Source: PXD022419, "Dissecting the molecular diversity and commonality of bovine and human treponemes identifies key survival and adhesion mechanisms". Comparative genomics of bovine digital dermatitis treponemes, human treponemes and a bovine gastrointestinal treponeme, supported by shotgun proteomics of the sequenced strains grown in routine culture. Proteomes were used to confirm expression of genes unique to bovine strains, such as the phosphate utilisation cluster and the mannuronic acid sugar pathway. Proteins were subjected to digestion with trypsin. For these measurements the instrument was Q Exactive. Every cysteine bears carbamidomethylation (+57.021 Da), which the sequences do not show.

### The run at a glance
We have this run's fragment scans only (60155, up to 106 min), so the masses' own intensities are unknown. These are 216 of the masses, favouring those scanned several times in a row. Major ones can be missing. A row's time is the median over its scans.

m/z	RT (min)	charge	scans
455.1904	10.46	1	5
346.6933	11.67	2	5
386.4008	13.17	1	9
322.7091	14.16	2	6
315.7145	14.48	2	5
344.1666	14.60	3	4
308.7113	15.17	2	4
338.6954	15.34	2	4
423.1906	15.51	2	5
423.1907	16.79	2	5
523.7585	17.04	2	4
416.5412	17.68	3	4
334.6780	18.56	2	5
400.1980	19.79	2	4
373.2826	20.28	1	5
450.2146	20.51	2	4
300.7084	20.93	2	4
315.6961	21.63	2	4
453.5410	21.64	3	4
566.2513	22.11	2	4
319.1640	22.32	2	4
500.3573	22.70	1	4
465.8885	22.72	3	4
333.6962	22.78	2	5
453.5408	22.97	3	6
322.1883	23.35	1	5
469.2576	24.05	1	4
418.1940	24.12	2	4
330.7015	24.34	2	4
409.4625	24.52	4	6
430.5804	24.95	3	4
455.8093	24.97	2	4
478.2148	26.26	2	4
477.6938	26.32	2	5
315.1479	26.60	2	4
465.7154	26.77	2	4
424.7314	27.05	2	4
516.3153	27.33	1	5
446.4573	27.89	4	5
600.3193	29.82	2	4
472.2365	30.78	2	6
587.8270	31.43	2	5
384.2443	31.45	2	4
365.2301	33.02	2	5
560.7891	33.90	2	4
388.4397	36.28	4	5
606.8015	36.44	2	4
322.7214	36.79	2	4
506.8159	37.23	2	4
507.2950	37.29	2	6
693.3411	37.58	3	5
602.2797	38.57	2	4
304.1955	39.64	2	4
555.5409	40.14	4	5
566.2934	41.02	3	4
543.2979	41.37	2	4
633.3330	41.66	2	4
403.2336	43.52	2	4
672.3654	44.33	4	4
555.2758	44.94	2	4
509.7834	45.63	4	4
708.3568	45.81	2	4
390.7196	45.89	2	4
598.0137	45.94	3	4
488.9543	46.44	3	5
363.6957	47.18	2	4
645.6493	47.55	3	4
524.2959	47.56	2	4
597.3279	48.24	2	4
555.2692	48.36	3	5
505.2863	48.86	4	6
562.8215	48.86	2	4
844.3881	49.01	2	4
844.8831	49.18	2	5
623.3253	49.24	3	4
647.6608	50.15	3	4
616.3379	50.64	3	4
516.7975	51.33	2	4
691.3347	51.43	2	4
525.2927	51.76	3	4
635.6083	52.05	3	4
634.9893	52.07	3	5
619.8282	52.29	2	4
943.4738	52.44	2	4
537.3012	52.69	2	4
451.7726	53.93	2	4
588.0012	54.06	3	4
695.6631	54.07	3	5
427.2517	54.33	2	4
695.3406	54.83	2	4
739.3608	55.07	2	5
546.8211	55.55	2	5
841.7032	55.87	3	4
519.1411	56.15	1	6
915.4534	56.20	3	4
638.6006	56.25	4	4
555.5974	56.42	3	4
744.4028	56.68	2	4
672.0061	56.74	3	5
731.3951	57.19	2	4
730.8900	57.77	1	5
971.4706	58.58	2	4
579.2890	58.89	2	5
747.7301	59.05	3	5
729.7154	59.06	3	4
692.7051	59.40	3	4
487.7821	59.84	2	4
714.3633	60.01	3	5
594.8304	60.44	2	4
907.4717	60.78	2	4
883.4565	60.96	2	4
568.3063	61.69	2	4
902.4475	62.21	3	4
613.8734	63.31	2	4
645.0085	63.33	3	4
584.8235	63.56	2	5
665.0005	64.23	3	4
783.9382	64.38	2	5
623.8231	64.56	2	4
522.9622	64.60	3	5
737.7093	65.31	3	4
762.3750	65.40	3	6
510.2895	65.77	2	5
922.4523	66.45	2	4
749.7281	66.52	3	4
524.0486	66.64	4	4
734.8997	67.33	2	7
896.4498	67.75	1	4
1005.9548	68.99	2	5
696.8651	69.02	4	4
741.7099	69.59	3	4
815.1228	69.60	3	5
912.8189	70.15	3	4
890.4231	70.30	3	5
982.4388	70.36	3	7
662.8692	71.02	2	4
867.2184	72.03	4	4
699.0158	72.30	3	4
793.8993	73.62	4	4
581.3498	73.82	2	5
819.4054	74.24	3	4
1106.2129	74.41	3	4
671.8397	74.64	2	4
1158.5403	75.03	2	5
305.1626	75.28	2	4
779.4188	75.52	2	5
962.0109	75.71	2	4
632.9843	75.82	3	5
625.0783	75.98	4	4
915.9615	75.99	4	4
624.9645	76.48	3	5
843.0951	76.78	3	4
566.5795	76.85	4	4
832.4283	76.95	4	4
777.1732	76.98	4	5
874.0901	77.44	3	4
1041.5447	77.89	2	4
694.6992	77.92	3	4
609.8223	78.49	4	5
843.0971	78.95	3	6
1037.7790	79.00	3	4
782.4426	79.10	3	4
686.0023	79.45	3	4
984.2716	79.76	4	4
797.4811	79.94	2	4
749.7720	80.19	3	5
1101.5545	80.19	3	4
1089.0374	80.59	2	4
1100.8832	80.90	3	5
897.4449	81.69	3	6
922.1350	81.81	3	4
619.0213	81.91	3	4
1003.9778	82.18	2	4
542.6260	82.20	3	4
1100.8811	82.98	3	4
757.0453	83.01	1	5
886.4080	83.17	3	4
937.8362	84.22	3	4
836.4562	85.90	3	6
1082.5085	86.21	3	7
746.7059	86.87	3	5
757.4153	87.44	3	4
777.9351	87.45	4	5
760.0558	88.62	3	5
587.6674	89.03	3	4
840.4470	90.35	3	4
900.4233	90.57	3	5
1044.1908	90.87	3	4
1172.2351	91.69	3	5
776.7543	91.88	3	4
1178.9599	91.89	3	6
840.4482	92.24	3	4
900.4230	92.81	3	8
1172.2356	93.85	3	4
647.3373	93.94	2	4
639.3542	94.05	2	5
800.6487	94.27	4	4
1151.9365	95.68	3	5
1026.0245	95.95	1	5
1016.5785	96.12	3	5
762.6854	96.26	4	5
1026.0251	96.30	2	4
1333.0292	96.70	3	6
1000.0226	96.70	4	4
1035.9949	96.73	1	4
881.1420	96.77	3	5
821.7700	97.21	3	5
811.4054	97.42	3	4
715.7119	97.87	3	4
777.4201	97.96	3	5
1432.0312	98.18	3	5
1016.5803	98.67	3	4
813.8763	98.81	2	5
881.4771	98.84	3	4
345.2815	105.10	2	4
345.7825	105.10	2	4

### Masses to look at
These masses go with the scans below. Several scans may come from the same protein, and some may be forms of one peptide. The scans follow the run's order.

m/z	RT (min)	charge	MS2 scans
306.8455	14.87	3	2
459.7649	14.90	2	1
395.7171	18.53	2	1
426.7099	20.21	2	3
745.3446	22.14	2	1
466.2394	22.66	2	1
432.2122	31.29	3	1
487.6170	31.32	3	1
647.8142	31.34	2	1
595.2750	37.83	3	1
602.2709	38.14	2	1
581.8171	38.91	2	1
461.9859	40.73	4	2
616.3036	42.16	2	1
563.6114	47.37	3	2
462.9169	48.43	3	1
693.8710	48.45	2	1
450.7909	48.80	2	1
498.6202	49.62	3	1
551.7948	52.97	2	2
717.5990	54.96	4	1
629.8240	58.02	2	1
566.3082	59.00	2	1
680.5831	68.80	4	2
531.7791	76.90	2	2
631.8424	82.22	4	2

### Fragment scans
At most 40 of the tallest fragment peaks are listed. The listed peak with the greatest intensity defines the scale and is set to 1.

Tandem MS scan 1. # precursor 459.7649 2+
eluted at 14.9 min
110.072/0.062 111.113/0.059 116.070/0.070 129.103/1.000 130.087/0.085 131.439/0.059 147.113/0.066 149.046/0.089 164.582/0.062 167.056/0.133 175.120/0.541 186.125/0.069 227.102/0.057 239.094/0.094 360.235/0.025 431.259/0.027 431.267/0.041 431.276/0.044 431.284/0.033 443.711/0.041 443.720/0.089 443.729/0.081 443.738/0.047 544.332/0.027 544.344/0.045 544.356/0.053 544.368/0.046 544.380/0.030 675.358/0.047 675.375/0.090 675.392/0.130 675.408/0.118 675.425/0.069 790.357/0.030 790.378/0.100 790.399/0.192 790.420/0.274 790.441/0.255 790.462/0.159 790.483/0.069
Assignment: KDMLAGKR
Certainty: 99%
Competing matches: -
Protein: 2,3-bisphosphoglycerate-dependent phosphoglycerate mutase (gpmA, A0A0B7GTS8, Treponema phagedenis)
Interpreted peaks:
y1	175.12
b2-NH3	227.10
y3	360.24
y4	431.28
y5	544.36
y6	675.39
y7	790.42

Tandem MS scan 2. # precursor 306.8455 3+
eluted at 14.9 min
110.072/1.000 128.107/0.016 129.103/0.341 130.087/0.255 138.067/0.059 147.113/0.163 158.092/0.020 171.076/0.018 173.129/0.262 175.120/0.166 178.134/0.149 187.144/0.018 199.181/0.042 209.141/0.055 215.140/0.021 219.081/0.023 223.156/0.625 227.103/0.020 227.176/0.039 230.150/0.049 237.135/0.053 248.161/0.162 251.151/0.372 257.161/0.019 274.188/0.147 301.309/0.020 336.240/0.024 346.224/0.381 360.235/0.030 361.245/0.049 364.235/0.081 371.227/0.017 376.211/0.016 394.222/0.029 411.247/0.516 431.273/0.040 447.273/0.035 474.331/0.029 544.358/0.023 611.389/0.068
Same neutral mass as scan 1, in a different charge state and at about the same time. The peaks in common include that scan's y1, y3, y4 and y5.
Assignment: KDMLAGKR
Certainty: 90%
Competing matches: -
Protein: 2,3-bisphosphoglycerate-dependent phosphoglycerate mutase (gpmA, A0A0B7GTS8, Treponema phagedenis)
Interpreted peaks:
y1-NH3	158.09
y1	175.12
b2-NH3	227.10
y3	360.24
y4	431.27
y5	544.36

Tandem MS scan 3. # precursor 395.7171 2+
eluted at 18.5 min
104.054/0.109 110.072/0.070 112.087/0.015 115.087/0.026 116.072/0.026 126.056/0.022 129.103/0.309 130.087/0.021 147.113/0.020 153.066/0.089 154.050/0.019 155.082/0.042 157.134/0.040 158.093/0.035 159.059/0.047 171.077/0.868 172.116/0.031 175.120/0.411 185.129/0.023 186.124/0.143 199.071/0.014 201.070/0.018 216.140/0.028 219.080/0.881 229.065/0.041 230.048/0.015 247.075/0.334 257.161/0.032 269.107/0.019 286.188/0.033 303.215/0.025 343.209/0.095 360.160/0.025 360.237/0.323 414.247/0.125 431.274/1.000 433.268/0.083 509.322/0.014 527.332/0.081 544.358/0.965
Compared with scan 2, this peptide measures about 128.10 Da lighter. Recurring here: that scan's y1, y3, y4 and y5.
Assignment: DMLAGKR
Certainty: 99%
Competing matches: -
Protein: 2,3-bisphosphoglycerate-dependent phosphoglycerate mutase (gpmA, A0A0B7GTS8, Treponema phagedenis)
Interpreted peaks:
immonium M	104.05
immonium R-NH3	112.09
int LA-CO	157.13
y1-NH3	158.09
y1	175.12
int LA	185.13
int GK	186.12
y4^2	216.14
a2	219.08
b2-H2O	229.07
b2	247.08
int AGK	257.16
y2-NH3	286.19
y2	303.22
y3-NH3	343.21
b3	360.16
y3	360.24
y4-NH3	414.25
y4	431.27
y5-NH3	527.33
y5	544.36

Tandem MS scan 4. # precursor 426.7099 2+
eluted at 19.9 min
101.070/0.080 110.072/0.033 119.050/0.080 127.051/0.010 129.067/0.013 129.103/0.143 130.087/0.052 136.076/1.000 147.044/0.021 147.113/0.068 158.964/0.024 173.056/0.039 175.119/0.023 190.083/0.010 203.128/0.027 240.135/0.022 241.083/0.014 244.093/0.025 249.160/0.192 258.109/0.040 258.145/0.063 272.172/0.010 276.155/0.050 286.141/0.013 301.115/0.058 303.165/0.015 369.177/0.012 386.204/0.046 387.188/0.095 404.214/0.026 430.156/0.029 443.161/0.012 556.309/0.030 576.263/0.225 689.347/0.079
Assignment: YLGDQEK
Certainty: 99%
Competing matches: -
Protein: 2,3-bisphosphoglycerate-dependent phosphoglycerate mutase (gpmA, A0A0B7GTS8, Treponema phagedenis)
Interpreted peaks:
immonium Q	101.07
y1-H2O	129.10
y1-NH3	130.09
immonium Y	136.08
y1	147.11
int GD	173.06
int DQ	244.09
a2	249.16
int QE	258.11
y2-H2O	258.15
y2	276.16
int LGD	286.14
int GDQ	301.12
y3-H2O	386.20
y3-NH3	387.19
y3	404.21
int GDQE	430.16
y5	576.26
y6	689.35

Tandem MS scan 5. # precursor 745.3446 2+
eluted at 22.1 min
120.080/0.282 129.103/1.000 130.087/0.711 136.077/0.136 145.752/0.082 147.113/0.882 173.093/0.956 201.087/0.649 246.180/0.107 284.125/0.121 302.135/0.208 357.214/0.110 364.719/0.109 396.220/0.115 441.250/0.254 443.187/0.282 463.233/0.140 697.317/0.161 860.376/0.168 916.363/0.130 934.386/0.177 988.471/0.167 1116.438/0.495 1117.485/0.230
Assignment: AETAEKYGEDQVK, carrying a sodium ion in place of a proton (+21.982 Da) at an undetermined site
Certainty: 90%
Competing matches: -
Protein: 2,3-bisphosphoglycerate-dependent phosphoglycerate mutase (gpmA, A0A0B7GTS8, Treponema phagedenis)
Interpreted peaks:
y1-H2O	129.10
y1-NH3	130.09
immonium Y	136.08
y1	147.11
a2	173.09
b2	201.09
y2	246.18
b3-H2O	284.13
b3	302.14
y3-NH3	357.21
y6	697.32
y7	860.38
y8	988.47
b10	1116.44

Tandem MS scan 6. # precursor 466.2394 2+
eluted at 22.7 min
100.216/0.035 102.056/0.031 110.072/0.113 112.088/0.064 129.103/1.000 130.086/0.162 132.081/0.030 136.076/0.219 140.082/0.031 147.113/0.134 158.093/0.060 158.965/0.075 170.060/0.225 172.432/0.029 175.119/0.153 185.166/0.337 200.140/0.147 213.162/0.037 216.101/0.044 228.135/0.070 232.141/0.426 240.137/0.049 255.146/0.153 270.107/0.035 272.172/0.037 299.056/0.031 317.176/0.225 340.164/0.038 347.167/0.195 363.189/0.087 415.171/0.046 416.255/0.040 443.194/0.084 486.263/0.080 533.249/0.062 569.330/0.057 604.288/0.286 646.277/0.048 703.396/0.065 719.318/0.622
Assignment: LVDATCPR
Certainty: 99%
Competing matches: -
Protein: 4-hydroxy-3-methylbut-2-enyl diphosphate reductase (ispH, A0A0B7GXB0, Treponema phagedenis)
Interpreted peaks:
immonium R-NH3	112.09
y1-NH3	158.09
y1	175.12
a2	185.17
b2	213.16
y2-NH3	255.15
y2	272.17
y3-NH3	415.17
y4	533.25
y5	604.29
y6	719.32

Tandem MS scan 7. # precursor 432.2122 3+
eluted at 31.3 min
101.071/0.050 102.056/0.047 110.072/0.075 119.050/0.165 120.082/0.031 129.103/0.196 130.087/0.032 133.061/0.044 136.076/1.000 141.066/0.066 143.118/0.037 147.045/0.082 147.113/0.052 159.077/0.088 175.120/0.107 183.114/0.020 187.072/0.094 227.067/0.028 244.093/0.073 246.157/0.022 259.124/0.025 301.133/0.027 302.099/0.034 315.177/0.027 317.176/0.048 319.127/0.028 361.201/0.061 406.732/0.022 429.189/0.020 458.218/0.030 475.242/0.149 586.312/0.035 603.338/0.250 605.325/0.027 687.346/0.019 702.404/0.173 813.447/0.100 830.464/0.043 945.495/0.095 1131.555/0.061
Assignment: YGEDQVKNWR
Certainty: 99%
Competing matches: -
Protein: 2,3-bisphosphoglycerate-dependent phosphoglycerate mutase (gpmA, A0A0B7GTS8, Treponema phagedenis)
Interpreted peaks:
immonium Q	101.07
immonium E	102.06
immonium Y	136.08
int GE-CO	159.08
y1	175.12
int GE	187.07
int DQ	244.09
int NW	301.13
int GED	302.10
y2	361.20
y3-NH3	458.22
y3	475.24
y4-NH3	586.31
y4	603.34
y5	702.40
y6-NH3	813.45
y6	830.46
y7	945.50
y9	1131.56

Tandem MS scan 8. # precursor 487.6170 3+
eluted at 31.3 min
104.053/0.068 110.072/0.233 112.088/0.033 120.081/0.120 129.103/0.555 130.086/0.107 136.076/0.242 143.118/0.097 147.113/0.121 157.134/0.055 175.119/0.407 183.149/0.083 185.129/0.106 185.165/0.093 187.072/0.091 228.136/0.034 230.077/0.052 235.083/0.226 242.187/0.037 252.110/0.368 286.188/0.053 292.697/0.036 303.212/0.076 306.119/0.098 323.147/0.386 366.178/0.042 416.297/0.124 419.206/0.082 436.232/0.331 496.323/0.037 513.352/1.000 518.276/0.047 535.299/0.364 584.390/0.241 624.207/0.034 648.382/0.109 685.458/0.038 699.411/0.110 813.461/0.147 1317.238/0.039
Assignment: NHALVLNDAPIKR
Certainty: 99%
Competing matches: -
Protein: CoA-acylating methylmalonate-semialdehyde dehydrogenase (iolA, A0A0B7GY41, Treponema phagedenis)
Interpreted peaks:
immonium H	110.07
immonium R-NH3	112.09
int AL-CO	157.13
y1	175.12
int AL	185.13
int DA	187.07
int LN	228.14
int ND	230.08
b2-NH3	235.08
int IK	242.19
b2	252.11
y2-NH3	286.19
y5^2	292.70
y2	303.21
b3-NH3	306.12
b3	323.15
y3	416.30
b4-NH3	419.21
b4	436.23
y4-NH3	496.32
y4	513.35
b5-NH3	518.28
b5	535.30
y5	584.39
b6	648.38
y6	699.41
y7	813.46

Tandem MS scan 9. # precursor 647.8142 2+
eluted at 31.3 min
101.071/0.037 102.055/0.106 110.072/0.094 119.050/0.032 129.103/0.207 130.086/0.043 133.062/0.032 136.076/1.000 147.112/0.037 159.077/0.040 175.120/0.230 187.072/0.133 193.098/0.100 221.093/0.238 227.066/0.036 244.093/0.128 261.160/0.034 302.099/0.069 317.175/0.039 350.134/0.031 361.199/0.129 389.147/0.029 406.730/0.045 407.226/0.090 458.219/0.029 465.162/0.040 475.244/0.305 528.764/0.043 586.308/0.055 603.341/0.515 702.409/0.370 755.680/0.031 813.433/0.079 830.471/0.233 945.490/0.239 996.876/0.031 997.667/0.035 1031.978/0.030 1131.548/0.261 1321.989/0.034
Same neutral mass as scan 7, in a different charge state and at about the same time. Recurring here: scan 7's y1, y2, y3, y4, y5, y6, y7 and y9.
Assignment: YGEDQVKNWR
Certainty: 99%
Competing matches: -
Protein: 2,3-bisphosphoglycerate-dependent phosphoglycerate mutase (gpmA, A0A0B7GTS8, Treponema phagedenis)
Interpreted peaks:
immonium Q	101.07
immonium E	102.06
immonium Y	136.08
int GE-CO	159.08
y1	175.12
int GE	187.07
a2	193.10
b2	221.09
int DQ	244.09
int GED	302.10
b3	350.13
y2	361.20
y6-NH3^2	407.23
y3-NH3	458.22
b4	465.16
y3	475.24
y8-H2O^2	528.76
y4-NH3	586.31
y4	603.34
y5	702.41
y6-NH3	813.43
y6	830.47
y7	945.49
y9	1131.55

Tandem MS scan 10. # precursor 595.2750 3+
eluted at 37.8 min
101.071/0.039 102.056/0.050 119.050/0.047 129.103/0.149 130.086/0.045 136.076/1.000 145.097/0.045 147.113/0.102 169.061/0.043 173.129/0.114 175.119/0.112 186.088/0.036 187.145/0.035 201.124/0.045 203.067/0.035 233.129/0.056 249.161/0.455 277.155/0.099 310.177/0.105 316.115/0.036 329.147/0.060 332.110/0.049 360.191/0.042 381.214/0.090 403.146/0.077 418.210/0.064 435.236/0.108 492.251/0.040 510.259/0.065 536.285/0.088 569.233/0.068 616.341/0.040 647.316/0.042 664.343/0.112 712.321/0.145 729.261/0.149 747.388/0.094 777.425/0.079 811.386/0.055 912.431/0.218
Assignment: EGDERCPYLQTPYR
Certainty: 90%
Competing matches: -
Protein: 2,3-bisphosphoglycerate-dependent phosphoglycerate mutase (gpmA, A0A0B7GTS8, Treponema phagedenis)
Interpreted peaks:
immonium Q	101.07
a1	102.06
immonium Y	136.08
b2-H2O	169.06
y1	175.12
y3-NH3	418.21
y3	435.24
y4	536.29
b5-H2O	569.23
y5-NH3	647.32
y5	664.34
b6-H2O	729.26
y6	777.43
Likely co-fragmented peptide: YLTVSDEAYK (2+), giving y1 147.11, b2 277.16, y2 310.18, y3 381.21, y4 510.26, y6 712.32, y7 811.39, y8 912.43

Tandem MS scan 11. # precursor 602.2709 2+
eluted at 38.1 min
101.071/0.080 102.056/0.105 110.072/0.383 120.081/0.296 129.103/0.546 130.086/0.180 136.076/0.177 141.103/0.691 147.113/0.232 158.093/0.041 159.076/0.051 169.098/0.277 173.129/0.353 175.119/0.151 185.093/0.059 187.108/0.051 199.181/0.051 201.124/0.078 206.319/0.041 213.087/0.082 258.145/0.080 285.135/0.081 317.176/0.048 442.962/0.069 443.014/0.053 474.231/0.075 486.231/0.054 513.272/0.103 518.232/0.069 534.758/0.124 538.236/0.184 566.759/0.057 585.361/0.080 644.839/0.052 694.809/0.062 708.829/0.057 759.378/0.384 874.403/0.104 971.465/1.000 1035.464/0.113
Assignment: not identified

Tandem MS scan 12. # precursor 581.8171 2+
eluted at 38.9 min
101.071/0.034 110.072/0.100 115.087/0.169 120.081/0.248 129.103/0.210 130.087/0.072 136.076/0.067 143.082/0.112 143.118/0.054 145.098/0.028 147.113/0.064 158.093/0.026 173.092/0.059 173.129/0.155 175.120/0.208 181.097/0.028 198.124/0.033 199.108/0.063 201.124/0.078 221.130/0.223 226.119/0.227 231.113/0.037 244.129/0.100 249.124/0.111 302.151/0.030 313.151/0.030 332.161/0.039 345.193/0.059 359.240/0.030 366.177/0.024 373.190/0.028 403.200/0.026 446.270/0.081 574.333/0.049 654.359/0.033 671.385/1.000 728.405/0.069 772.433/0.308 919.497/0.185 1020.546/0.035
Assignment: AATFTPQSALR
Certainty: 99%
Competing matches: -
Protein: CoA-acylating methylmalonate-semialdehyde dehydrogenase (iolA, A0A0B7GY41, Treponema phagedenis)
Interpreted peaks:
immonium Q	101.07
a2	115.09
immonium F	120.08
b2	143.08
int AT-CO	145.10
y1-NH3	158.09
int AT	173.09
y1	175.12
int TP-H2O	181.10
int TP	199.11
int TF-CO	221.13
b3-H2O	226.12
int TF-H2O	231.11
b3	244.13
int TF	249.12
int PQS	313.15
y3	359.24
b4-H2O	373.19
y4	446.27
y5	574.33
y6-NH3	654.36
y6	671.39
y7	772.43
y8	919.50
y9	1020.55

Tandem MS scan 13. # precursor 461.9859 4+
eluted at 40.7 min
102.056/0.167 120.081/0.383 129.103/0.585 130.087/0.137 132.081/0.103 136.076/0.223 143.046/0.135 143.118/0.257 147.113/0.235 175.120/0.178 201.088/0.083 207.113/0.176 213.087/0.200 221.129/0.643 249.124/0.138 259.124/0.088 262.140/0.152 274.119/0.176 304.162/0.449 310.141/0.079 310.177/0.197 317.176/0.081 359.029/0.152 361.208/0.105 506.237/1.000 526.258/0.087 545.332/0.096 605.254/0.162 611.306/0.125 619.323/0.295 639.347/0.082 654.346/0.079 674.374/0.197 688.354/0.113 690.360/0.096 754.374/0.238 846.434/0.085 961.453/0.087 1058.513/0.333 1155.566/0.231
Assignment: RSFDIAPPDLKEGDER
Certainty: 99%
Competing matches: -
Protein: 2,3-bisphosphoglycerate-dependent phosphoglycerate mutase (gpmA, A0A0B7GTS8, Treponema phagedenis)
Interpreted peaks:
immonium E	102.06
immonium F	120.08
y1	175.12
y2	304.16
int PPD	310.14
b4	506.24
y5	605.25
b5	619.32
b6	690.36
y7	846.43
y8	961.45
y9	1058.51
y10	1155.57

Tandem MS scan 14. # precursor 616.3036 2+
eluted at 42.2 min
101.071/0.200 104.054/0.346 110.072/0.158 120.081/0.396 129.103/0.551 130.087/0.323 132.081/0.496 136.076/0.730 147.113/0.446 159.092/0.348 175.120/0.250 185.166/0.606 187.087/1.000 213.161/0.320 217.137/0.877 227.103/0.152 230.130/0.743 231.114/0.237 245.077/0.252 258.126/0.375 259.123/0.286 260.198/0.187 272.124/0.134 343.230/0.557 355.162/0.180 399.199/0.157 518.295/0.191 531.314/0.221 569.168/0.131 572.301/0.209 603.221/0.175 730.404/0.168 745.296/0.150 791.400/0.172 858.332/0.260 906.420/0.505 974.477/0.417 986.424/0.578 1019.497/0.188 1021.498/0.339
Assignment: AWDEAQGDVLK
Certainty: 99%
Competing matches: -
Protein: CoA-acylating methylmalonate-semialdehyde dehydrogenase (iolA, A0A0B7GY41, Treponema phagedenis)
Interpreted peaks:
immonium Q	101.07
y1-H2O	129.10
y1-NH3	130.09
y1	147.11
immonium W	159.09
a2	230.13
b2	258.13
y2	260.20
int GDV	272.12
y5	531.31
y7	730.40
y9	974.48

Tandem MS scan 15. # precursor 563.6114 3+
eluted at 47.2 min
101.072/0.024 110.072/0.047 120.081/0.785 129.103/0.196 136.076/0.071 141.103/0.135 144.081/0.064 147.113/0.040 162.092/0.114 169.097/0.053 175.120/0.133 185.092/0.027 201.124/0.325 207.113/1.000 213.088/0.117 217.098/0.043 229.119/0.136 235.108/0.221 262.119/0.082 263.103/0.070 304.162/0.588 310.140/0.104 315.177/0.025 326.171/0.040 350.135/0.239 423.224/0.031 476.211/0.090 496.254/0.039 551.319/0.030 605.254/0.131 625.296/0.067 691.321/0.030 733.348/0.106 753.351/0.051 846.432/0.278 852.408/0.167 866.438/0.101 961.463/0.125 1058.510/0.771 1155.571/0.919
Relative to scan 13, this peptide measures about 156.10 Da lighter. The peaks in common include scan 13's y1, y2, y5, y7, y8, y9 and y10. Moved by the same mass: scan 13's b4 to 350.14 (b3 here).
Assignment: SFDIAPPDLKEGDER
Certainty: 99%
Competing matches: -
Protein: 2,3-bisphosphoglycerate-dependent phosphoglycerate mutase (gpmA, A0A0B7GTS8, Treponema phagedenis)
Interpreted peaks:
immonium F	120.08
int AP-CO	141.10
int AP	169.10
y1	175.12
int PD-CO	185.09
int DI-CO	201.12
a2	207.11
int PD	213.09
b2-H2O	217.10
int DI	229.12
b2	235.11
int FD	263.10
y2	304.16
int PPD	310.14
int PDL	326.17
b3	350.14
int PPDL	423.22
y4	476.21
int PPDLK	551.32
y5	605.25
y6	733.35
y7	846.43
y8	961.46
y9	1058.51
y10	1155.57

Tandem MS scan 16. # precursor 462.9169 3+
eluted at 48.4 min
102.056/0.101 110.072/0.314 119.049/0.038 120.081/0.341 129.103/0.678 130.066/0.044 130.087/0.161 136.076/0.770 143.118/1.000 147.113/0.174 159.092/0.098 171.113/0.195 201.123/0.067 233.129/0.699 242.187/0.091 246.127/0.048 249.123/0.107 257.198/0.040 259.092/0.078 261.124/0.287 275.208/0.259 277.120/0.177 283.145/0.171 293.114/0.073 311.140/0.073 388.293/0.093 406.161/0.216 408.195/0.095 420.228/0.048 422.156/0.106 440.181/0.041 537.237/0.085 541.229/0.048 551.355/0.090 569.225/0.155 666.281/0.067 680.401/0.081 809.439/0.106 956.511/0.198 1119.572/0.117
Assignment: AVPYFEEYIKK
Certainty: 99%
Competing matches: -
Protein: 2,3-bisphosphoglycerate-dependent phosphoglycerate mutase (gpmA, A0A0B7GTS8, Treponema phagedenis)
Interpreted peaks:
immonium E	102.06
immonium F	120.08
y1-H2O	129.10
y1-NH3	130.09
immonium Y	136.08
a2	143.12
y1	147.11
b2	171.11
int PY-CO	233.13
int IK	242.19
int FE-CO	249.12
y2-H2O	257.20
int EE	259.09
int PY	261.12
y2	275.21
int FE	277.12
int YF-CO	283.15
int EY	293.11
int YF	311.14
y3	388.29
int FEE	406.16
int PYF	408.20
int EEY	422.16
int YFE	440.18
int PYFE	537.24
y4	551.36
int YFEE	569.23
int PYFEE	666.28
y5	680.40
y6	809.44
y7	956.51
y8	1119.57

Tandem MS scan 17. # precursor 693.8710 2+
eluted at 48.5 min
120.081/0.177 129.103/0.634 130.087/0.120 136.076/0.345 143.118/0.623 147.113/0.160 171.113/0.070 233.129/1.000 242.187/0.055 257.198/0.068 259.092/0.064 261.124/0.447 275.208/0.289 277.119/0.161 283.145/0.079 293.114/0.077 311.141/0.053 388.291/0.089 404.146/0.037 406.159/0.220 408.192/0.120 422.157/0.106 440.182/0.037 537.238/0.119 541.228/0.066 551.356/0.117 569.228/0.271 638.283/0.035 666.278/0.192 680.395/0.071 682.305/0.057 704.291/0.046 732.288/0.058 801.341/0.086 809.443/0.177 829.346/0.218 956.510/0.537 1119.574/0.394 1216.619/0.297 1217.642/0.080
The same neutral mass as scan 16, at another charge and at about the same time. The peaks in common include scan 16's y1, y2, y3, y4, y5, y6, y7 and y8.
Assignment: AVPYFEEYIKK
Certainty: 99%
Competing matches: -
Protein: 2,3-bisphosphoglycerate-dependent phosphoglycerate mutase (gpmA, A0A0B7GTS8, Treponema phagedenis)
Interpreted peaks:
immonium F	120.08
y1-H2O	129.10
y1-NH3	130.09
immonium Y	136.08
a2	143.12
y1	147.11
b2	171.11
int PY-CO	233.13
int IK	242.19
y2-H2O	257.20
int EE	259.09
int PY	261.12
y2	275.21
int FE	277.12
int YF-CO	283.15
int EY	293.11
int YF	311.14
y3	388.29
int EEY-H2O	404.15
int FEE	406.16
int PYF	408.19
int EEY	422.16
int YFE	440.18
int PYFE	537.24
y4	551.36
int YFEE	569.23
int PYFEE	666.28
y5	680.40
y6	809.44
int PYFEEY	829.35
y7	956.51
y8	1119.57
y9	1216.62

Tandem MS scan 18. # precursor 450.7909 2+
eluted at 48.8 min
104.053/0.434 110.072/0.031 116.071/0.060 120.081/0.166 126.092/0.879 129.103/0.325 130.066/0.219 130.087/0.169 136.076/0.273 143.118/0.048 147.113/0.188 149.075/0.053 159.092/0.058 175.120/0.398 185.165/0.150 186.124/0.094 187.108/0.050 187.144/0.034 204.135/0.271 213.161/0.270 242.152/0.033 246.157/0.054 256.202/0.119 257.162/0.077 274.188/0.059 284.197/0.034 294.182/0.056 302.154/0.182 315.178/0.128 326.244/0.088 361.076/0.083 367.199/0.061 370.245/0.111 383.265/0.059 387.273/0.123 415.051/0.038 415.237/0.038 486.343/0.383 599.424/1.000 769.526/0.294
Assignment: [Acetyl]-MKLVLVR
Certainty: 55%
Competing matches: MK[Acetyl]LVLVR (prob. 45%)
Protein: 2,3-bisphosphoglycerate-dependent phosphoglycerate mutase (gpmA, A0A0B7GTS8, Treponema phagedenis)
Interpreted peaks under the best match:
immonium M	104.05
y1	175.12
y2-NH3	257.16
y2	274.19
b2	302.15
int LVL	326.24
y3-NH3	370.25
y3	387.27
b3	415.24
y4	486.34
y5	599.42

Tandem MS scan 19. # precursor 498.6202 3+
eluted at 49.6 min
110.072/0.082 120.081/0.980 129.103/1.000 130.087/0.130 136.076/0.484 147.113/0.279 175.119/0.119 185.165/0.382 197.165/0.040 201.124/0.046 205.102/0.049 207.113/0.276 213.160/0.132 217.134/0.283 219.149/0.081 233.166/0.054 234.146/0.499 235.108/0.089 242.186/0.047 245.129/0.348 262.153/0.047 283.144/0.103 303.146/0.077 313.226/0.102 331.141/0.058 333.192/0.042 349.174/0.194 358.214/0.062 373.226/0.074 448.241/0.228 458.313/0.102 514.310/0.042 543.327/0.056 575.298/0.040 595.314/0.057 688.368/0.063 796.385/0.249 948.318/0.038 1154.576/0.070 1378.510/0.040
Assignment: VLKPFIGGSFVDSK
Certainty: 99%
Competing matches: -
Protein: CoA-acylating methylmalonate-semialdehyde dehydrogenase (iolA, A0A0B7GY41, Treponema phagedenis)
Interpreted peaks:
immonium F	120.08
y1-H2O	129.10
y1-NH3	130.09
y1	147.11
a2	185.17
int SF-CO	207.11
b2	213.16
int PF-CO	217.13
y2	234.15
int SF	235.11
int LK	242.19
int PF	245.13
y3	349.17
int PFI	358.21
int KPF	373.23
y4	448.24
y5	595.31
y8	796.39

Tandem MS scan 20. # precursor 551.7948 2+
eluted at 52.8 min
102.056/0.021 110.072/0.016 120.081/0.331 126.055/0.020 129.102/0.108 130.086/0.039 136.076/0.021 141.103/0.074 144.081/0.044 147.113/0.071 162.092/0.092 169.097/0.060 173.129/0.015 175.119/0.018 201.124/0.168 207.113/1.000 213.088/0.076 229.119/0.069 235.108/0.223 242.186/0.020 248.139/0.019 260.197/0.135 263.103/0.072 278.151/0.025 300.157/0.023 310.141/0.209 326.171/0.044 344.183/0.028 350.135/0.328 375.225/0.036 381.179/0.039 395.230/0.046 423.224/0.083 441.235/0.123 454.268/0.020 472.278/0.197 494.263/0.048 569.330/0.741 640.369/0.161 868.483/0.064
Against scan 15, this peptide measures about 586.24 Da lighter. Recurring here: scan 15's b2 and b3. Moved by the same mass: scan 15's y6 to 147.11 (y1 here), y7 to 260.20 (y2 here), y8 to 375.23 (y3 here), y9 to 472.28 (y4 here), y10 to 569.33 (y5 here).
Assignment: SFDIAPPDLK
Certainty: 99%
Competing matches: -
Protein: 2,3-bisphosphoglycerate-dependent phosphoglycerate mutase (gpmA, A0A0B7GTS8, Treponema phagedenis)
Interpreted peaks:
immonium F	120.08
y1-H2O	129.10
y1-NH3	130.09
int AP-CO	141.10
y1	147.11
int AP	169.10
int DI-CO	201.12
a2	207.11
int PD	213.09
int DI	229.12
b2	235.11
y2-H2O	242.19
y2	260.20
int FD	263.10
int DIA	300.16
int PPD	310.14
int PDL	326.17
b3	350.14
y3	375.23
int APPD	381.18
int PPDL	423.22
y4-H2O	454.27
y4	472.28
y5	569.33
y6	640.37
y8	868.48

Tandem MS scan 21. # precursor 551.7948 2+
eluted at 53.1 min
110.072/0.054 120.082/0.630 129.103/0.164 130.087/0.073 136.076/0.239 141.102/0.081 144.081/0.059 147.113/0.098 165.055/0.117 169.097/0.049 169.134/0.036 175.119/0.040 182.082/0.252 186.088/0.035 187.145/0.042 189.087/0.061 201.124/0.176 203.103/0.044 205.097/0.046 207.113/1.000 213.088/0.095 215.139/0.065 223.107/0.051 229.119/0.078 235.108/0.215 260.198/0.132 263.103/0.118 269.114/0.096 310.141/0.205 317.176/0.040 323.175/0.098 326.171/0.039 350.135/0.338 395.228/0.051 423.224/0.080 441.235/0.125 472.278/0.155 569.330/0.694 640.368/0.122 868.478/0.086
Same precursor as scan 20 and at about the same time. The peaks in common include that scan's b2, b3, y1, y2, y4, y5, y6 and y8.
Assignment: SFDIAPPDLK
Certainty: 99%
Competing matches: -
Protein: 2,3-bisphosphoglycerate-dependent phosphoglycerate mutase (gpmA, A0A0B7GTS8, Treponema phagedenis)
Interpreted peaks:
immonium F	120.08
y1-H2O	129.10
y1-NH3	130.09
int AP-CO	141.10
y1	147.11
int AP	169.10
int DI-CO	201.12
a2	207.11
int PD	213.09
int DI	229.12
b2	235.11
y2	260.20
int FD	263.10
int PPD	310.14
int PDL	326.17
b3	350.14
int PPDL	423.22
y4	472.28
y5	569.33
y6	640.37
y8	868.48

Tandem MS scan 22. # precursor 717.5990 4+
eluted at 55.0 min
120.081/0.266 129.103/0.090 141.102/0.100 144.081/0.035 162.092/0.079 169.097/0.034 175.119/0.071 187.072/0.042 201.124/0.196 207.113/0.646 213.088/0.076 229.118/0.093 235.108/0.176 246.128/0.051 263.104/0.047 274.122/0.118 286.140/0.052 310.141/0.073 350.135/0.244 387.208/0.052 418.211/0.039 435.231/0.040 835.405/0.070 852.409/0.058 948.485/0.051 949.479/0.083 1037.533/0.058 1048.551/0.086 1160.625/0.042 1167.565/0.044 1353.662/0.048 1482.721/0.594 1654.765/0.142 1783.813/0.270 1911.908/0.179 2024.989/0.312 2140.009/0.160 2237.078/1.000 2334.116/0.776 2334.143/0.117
Against scan 15, this peptide measures about 1178.55 Da heavier. Recurring here: that scan's b2, b3 and y1. Shifted by that mass: that scan's y2 to 1482.72 (y11 here), y4 to 1654.77 (y13 here), y5 to 1783.81 (y14 here), y6 to 1911.91 (y15 here), y7 to 2024.99 (y16 here).
Assignment: SFDIAPPDLKEGDERCPYLQTPYR
Certainty: 99%
Competing matches: -
Protein: 2,3-bisphosphoglycerate-dependent phosphoglycerate mutase (gpmA, A0A0B7GTS8, Treponema phagedenis)
Interpreted peaks:
immonium F	120.08
int AP-CO	141.10
int AP	169.10
y1	175.12
int EG	187.07
int DI-CO	201.12
a2	207.11
int PD	213.09
int DI	229.12
b2	235.11
int FD	263.10
int PPD	310.14
b3	350.14
y3-NH3	418.21
y3	435.23
y8	1037.53
y19^2	1167.57
y10	1353.66
y11	1482.72
y13	1654.77
y14	1783.81
y15	1911.91
y16	2024.99
y17	2140.01
y18	2237.08
y19	2334.12

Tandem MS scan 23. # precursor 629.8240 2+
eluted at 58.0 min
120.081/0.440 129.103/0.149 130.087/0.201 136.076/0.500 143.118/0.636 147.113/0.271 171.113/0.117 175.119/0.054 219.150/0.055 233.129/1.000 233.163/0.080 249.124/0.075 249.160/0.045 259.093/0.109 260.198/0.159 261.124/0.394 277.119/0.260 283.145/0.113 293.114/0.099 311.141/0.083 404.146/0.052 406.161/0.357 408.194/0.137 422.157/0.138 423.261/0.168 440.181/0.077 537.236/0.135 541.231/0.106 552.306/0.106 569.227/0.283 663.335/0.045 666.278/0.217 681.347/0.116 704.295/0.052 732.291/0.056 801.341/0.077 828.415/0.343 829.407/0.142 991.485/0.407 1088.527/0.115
Compared with scan 17, the neutral mass is about 128.09 Da lighter. Shared peaks include that scan's b2 and y1. Moved by the same mass: that scan's y3 to 260.20 (y2 here), y4 to 423.26 (y3 here), y5 to 552.31 (y4 here), y6 to 681.35 (y5 here), y7 to 828.42 (y6 here).
Assignment: AVPYFEEYIK
Certainty: 99%
Competing matches: -
Protein: 2,3-bisphosphoglycerate-dependent phosphoglycerate mutase (gpmA, A0A0B7GTS8, Treponema phagedenis)
Interpreted peaks:
immonium F	120.08
y1-H2O	129.10
y1-NH3	130.09
immonium Y	136.08
a2	143.12
y1	147.11
b2	171.11
int PY-CO	233.13
int FE-CO	249.12
int EE	259.09
y2	260.20
int PY	261.12
int FE	277.12
int YF-CO	283.15
int EY	293.11
int YF	311.14
int EEY-H2O	404.15
int FEE	406.16
int PYF	408.19
int EEY	422.16
y3	423.26
int YFE	440.18
int PYFE	537.24
y4	552.31
int YFEE	569.23
y5-H2O	663.34
int PYFEE	666.28
y5	681.35
y6	828.42
y7	991.49
y8	1088.53

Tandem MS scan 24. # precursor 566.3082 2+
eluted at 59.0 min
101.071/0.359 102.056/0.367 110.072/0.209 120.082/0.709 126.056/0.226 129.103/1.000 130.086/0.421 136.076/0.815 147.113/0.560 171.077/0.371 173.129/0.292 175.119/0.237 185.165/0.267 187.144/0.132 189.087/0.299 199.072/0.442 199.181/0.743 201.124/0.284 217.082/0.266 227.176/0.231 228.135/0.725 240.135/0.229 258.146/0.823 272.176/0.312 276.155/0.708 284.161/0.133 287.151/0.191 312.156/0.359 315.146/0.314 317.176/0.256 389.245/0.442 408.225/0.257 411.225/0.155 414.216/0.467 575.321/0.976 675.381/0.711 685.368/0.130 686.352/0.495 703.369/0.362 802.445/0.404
Assignment: ESIVQWIEK
Certainty: 99%
Competing matches: -
Protein: CoA-acylating methylmalonate-semialdehyde dehydrogenase (iolA, A0A0B7GY41, Treponema phagedenis)
Interpreted peaks:
immonium Q	101.07
a1	102.06
y1-H2O	129.10
y1-NH3	130.09
y1	147.11
int SI-CO	173.13
a2	189.09
b2-H2O	199.07
int SI	201.12
b2	217.08
int VQ	228.14
y2-H2O	258.15
y2	276.16
int QW-CO	287.15
b3-H2O	312.16
int QW	315.15
y3	389.25
b4-H2O	411.23
int VQW	414.22
y4	575.32
y5-H2O	685.37
y5-NH3	686.35
y5	703.37
y6	802.45

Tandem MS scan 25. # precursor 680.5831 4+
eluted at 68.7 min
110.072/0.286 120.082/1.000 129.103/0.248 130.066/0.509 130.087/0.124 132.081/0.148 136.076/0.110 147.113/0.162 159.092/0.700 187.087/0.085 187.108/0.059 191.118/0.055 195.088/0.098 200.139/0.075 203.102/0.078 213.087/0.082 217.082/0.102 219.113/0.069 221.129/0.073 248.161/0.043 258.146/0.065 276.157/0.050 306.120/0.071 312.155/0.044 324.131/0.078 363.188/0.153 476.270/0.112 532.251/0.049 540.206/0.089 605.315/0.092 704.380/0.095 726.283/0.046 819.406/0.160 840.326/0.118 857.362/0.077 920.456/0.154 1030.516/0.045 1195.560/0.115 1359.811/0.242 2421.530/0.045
Assignment: HGESEWNKLNLFTGWTDVELSEK
Certainty: 99%
Competing matches: -
Protein: 2,3-bisphosphoglycerate-dependent phosphoglycerate mutase (gpmA, A0A0B7GTS8, Treponema phagedenis)
Interpreted peaks:
immonium H	110.07
immonium F	120.08
y1-H2O	129.10
y2-NH3^2	130.07
y1-NH3	130.09
y1	147.11
immonium W	159.09
b2	195.09
int ES	217.08
y2-H2O	258.15
y2	276.16
b3-H2O	306.12
b3	324.13
y3	363.19
y4	476.27
b9-H2O^2	532.25
b5	540.21
y5	605.32
y6	704.38
b6	726.28
y7	819.41
b7	840.33
y8	920.46
b10	1195.56

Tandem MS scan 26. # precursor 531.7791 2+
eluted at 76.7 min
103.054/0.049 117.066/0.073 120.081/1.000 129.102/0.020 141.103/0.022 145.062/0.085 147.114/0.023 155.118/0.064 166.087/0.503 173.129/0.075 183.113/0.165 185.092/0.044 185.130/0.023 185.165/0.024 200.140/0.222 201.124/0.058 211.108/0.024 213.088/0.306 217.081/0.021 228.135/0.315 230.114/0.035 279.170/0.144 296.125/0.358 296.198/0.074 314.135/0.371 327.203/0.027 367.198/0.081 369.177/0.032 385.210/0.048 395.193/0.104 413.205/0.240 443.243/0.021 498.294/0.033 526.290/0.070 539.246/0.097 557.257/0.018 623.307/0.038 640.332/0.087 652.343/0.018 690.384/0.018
Assignment: no reliable match

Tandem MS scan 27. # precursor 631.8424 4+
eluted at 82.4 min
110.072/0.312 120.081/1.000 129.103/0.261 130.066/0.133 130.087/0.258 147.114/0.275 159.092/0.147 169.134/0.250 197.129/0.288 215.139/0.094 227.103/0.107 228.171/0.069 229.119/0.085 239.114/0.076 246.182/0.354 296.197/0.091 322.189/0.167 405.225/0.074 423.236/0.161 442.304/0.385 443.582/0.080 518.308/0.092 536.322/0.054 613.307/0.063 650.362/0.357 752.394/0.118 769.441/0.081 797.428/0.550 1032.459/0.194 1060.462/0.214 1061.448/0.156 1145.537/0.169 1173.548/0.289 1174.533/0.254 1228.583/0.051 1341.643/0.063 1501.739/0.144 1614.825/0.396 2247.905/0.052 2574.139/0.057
Assignment: AIHTLNFILDEMDRNWLPVVK
Certainty: 99%
Competing matches: -
Protein: 2,3-bisphosphoglycerate-dependent phosphoglycerate mutase (gpmA, A0A0B7GTS8, Treponema phagedenis)
Interpreted peaks:
immonium H	110.07
immonium F	120.08
y1-H2O	129.10
y1-NH3	130.09
y1	147.11
immonium W	159.09
int PV-CO	169.13
int PV	197.13
int TL	215.14
y2-H2O	228.17
int LD	229.12
int HT	239.11
y2	246.18
int PVV	296.20
b3	322.19
b4-H2O	405.23
b4	423.24
y4	442.30
b5-H2O	518.31
b5	536.32
b6	650.36
a7	769.44
b7	797.43
y12	1501.74
y13	1614.83

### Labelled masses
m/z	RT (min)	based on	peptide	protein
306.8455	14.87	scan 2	KDMLAGKR	gpmA
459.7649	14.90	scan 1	KDMLAGKR	gpmA
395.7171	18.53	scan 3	DMLAGKR	gpmA
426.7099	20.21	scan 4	YLGDQEK	gpmA
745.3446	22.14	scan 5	AETAEKYGEDQVK, carrying a sodium ion in place of a proton (+21.982 Da) at an undetermined site	gpmA
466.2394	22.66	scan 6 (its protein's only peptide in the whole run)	LVDATCPR	ispH (rests on one peptide)
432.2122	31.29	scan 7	YGEDQVKNWR	gpmA
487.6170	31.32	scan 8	NHALVLNDAPIKR	iolA
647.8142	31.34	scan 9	YGEDQVKNWR	gpmA
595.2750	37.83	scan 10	EGDERCPYLQTPYR	gpmA
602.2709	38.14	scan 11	not assigned	-
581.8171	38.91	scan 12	AATFTPQSALR	iolA
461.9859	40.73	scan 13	RSFDIAPPDLKEGDER	gpmA
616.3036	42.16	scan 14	AWDEAQGDVLK	iolA
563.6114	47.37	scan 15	SFDIAPPDLKEGDER	gpmA
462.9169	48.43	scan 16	AVPYFEEYIKK	gpmA
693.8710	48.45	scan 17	AVPYFEEYIKK	gpmA
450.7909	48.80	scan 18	[Acetyl]-MKLVLVR (site uncertain)	gpmA
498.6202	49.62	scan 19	VLKPFIGGSFVDSK	iolA
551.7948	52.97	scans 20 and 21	SFDIAPPDLK	gpmA
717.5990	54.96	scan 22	SFDIAPPDLKEGDERCPYLQTPYR	gpmA
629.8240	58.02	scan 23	AVPYFEEYIK	gpmA
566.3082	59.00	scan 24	ESIVQWIEK	iolA
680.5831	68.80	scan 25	HGESEWNKLNLFTGWTDVELSEK	gpmA
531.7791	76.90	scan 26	not assigned	-
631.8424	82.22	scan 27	AIHTLNFILDEMDRNWLPVVK	gpmA

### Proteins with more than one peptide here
- Scans 1, 2, 3, 4, 5, 7, 9, 10, 13, 15, 16, 17, 18, 20, 21, 22, 23, 25 and 27: 15 peptides of 2,3-bisphosphoglycerate-dependent phosphoglycerate mutase (gpmA, A0A0B7GTS8, Treponema phagedenis). These scans cover residues 1-30, 60-80, 98-138, 158-175 and 226-232 of its 247 residues.
- Scans 8, 12, 14, 19 and 24: 5 peptides of CoA-acylating methylmalonate-semialdehyde dehydrogenase (iolA, A0A0B7GY41, Treponema phagedenis). These scans cover residues 6-19, 97-107, 178-188, 256-268 and 334-342 of its 503 residues.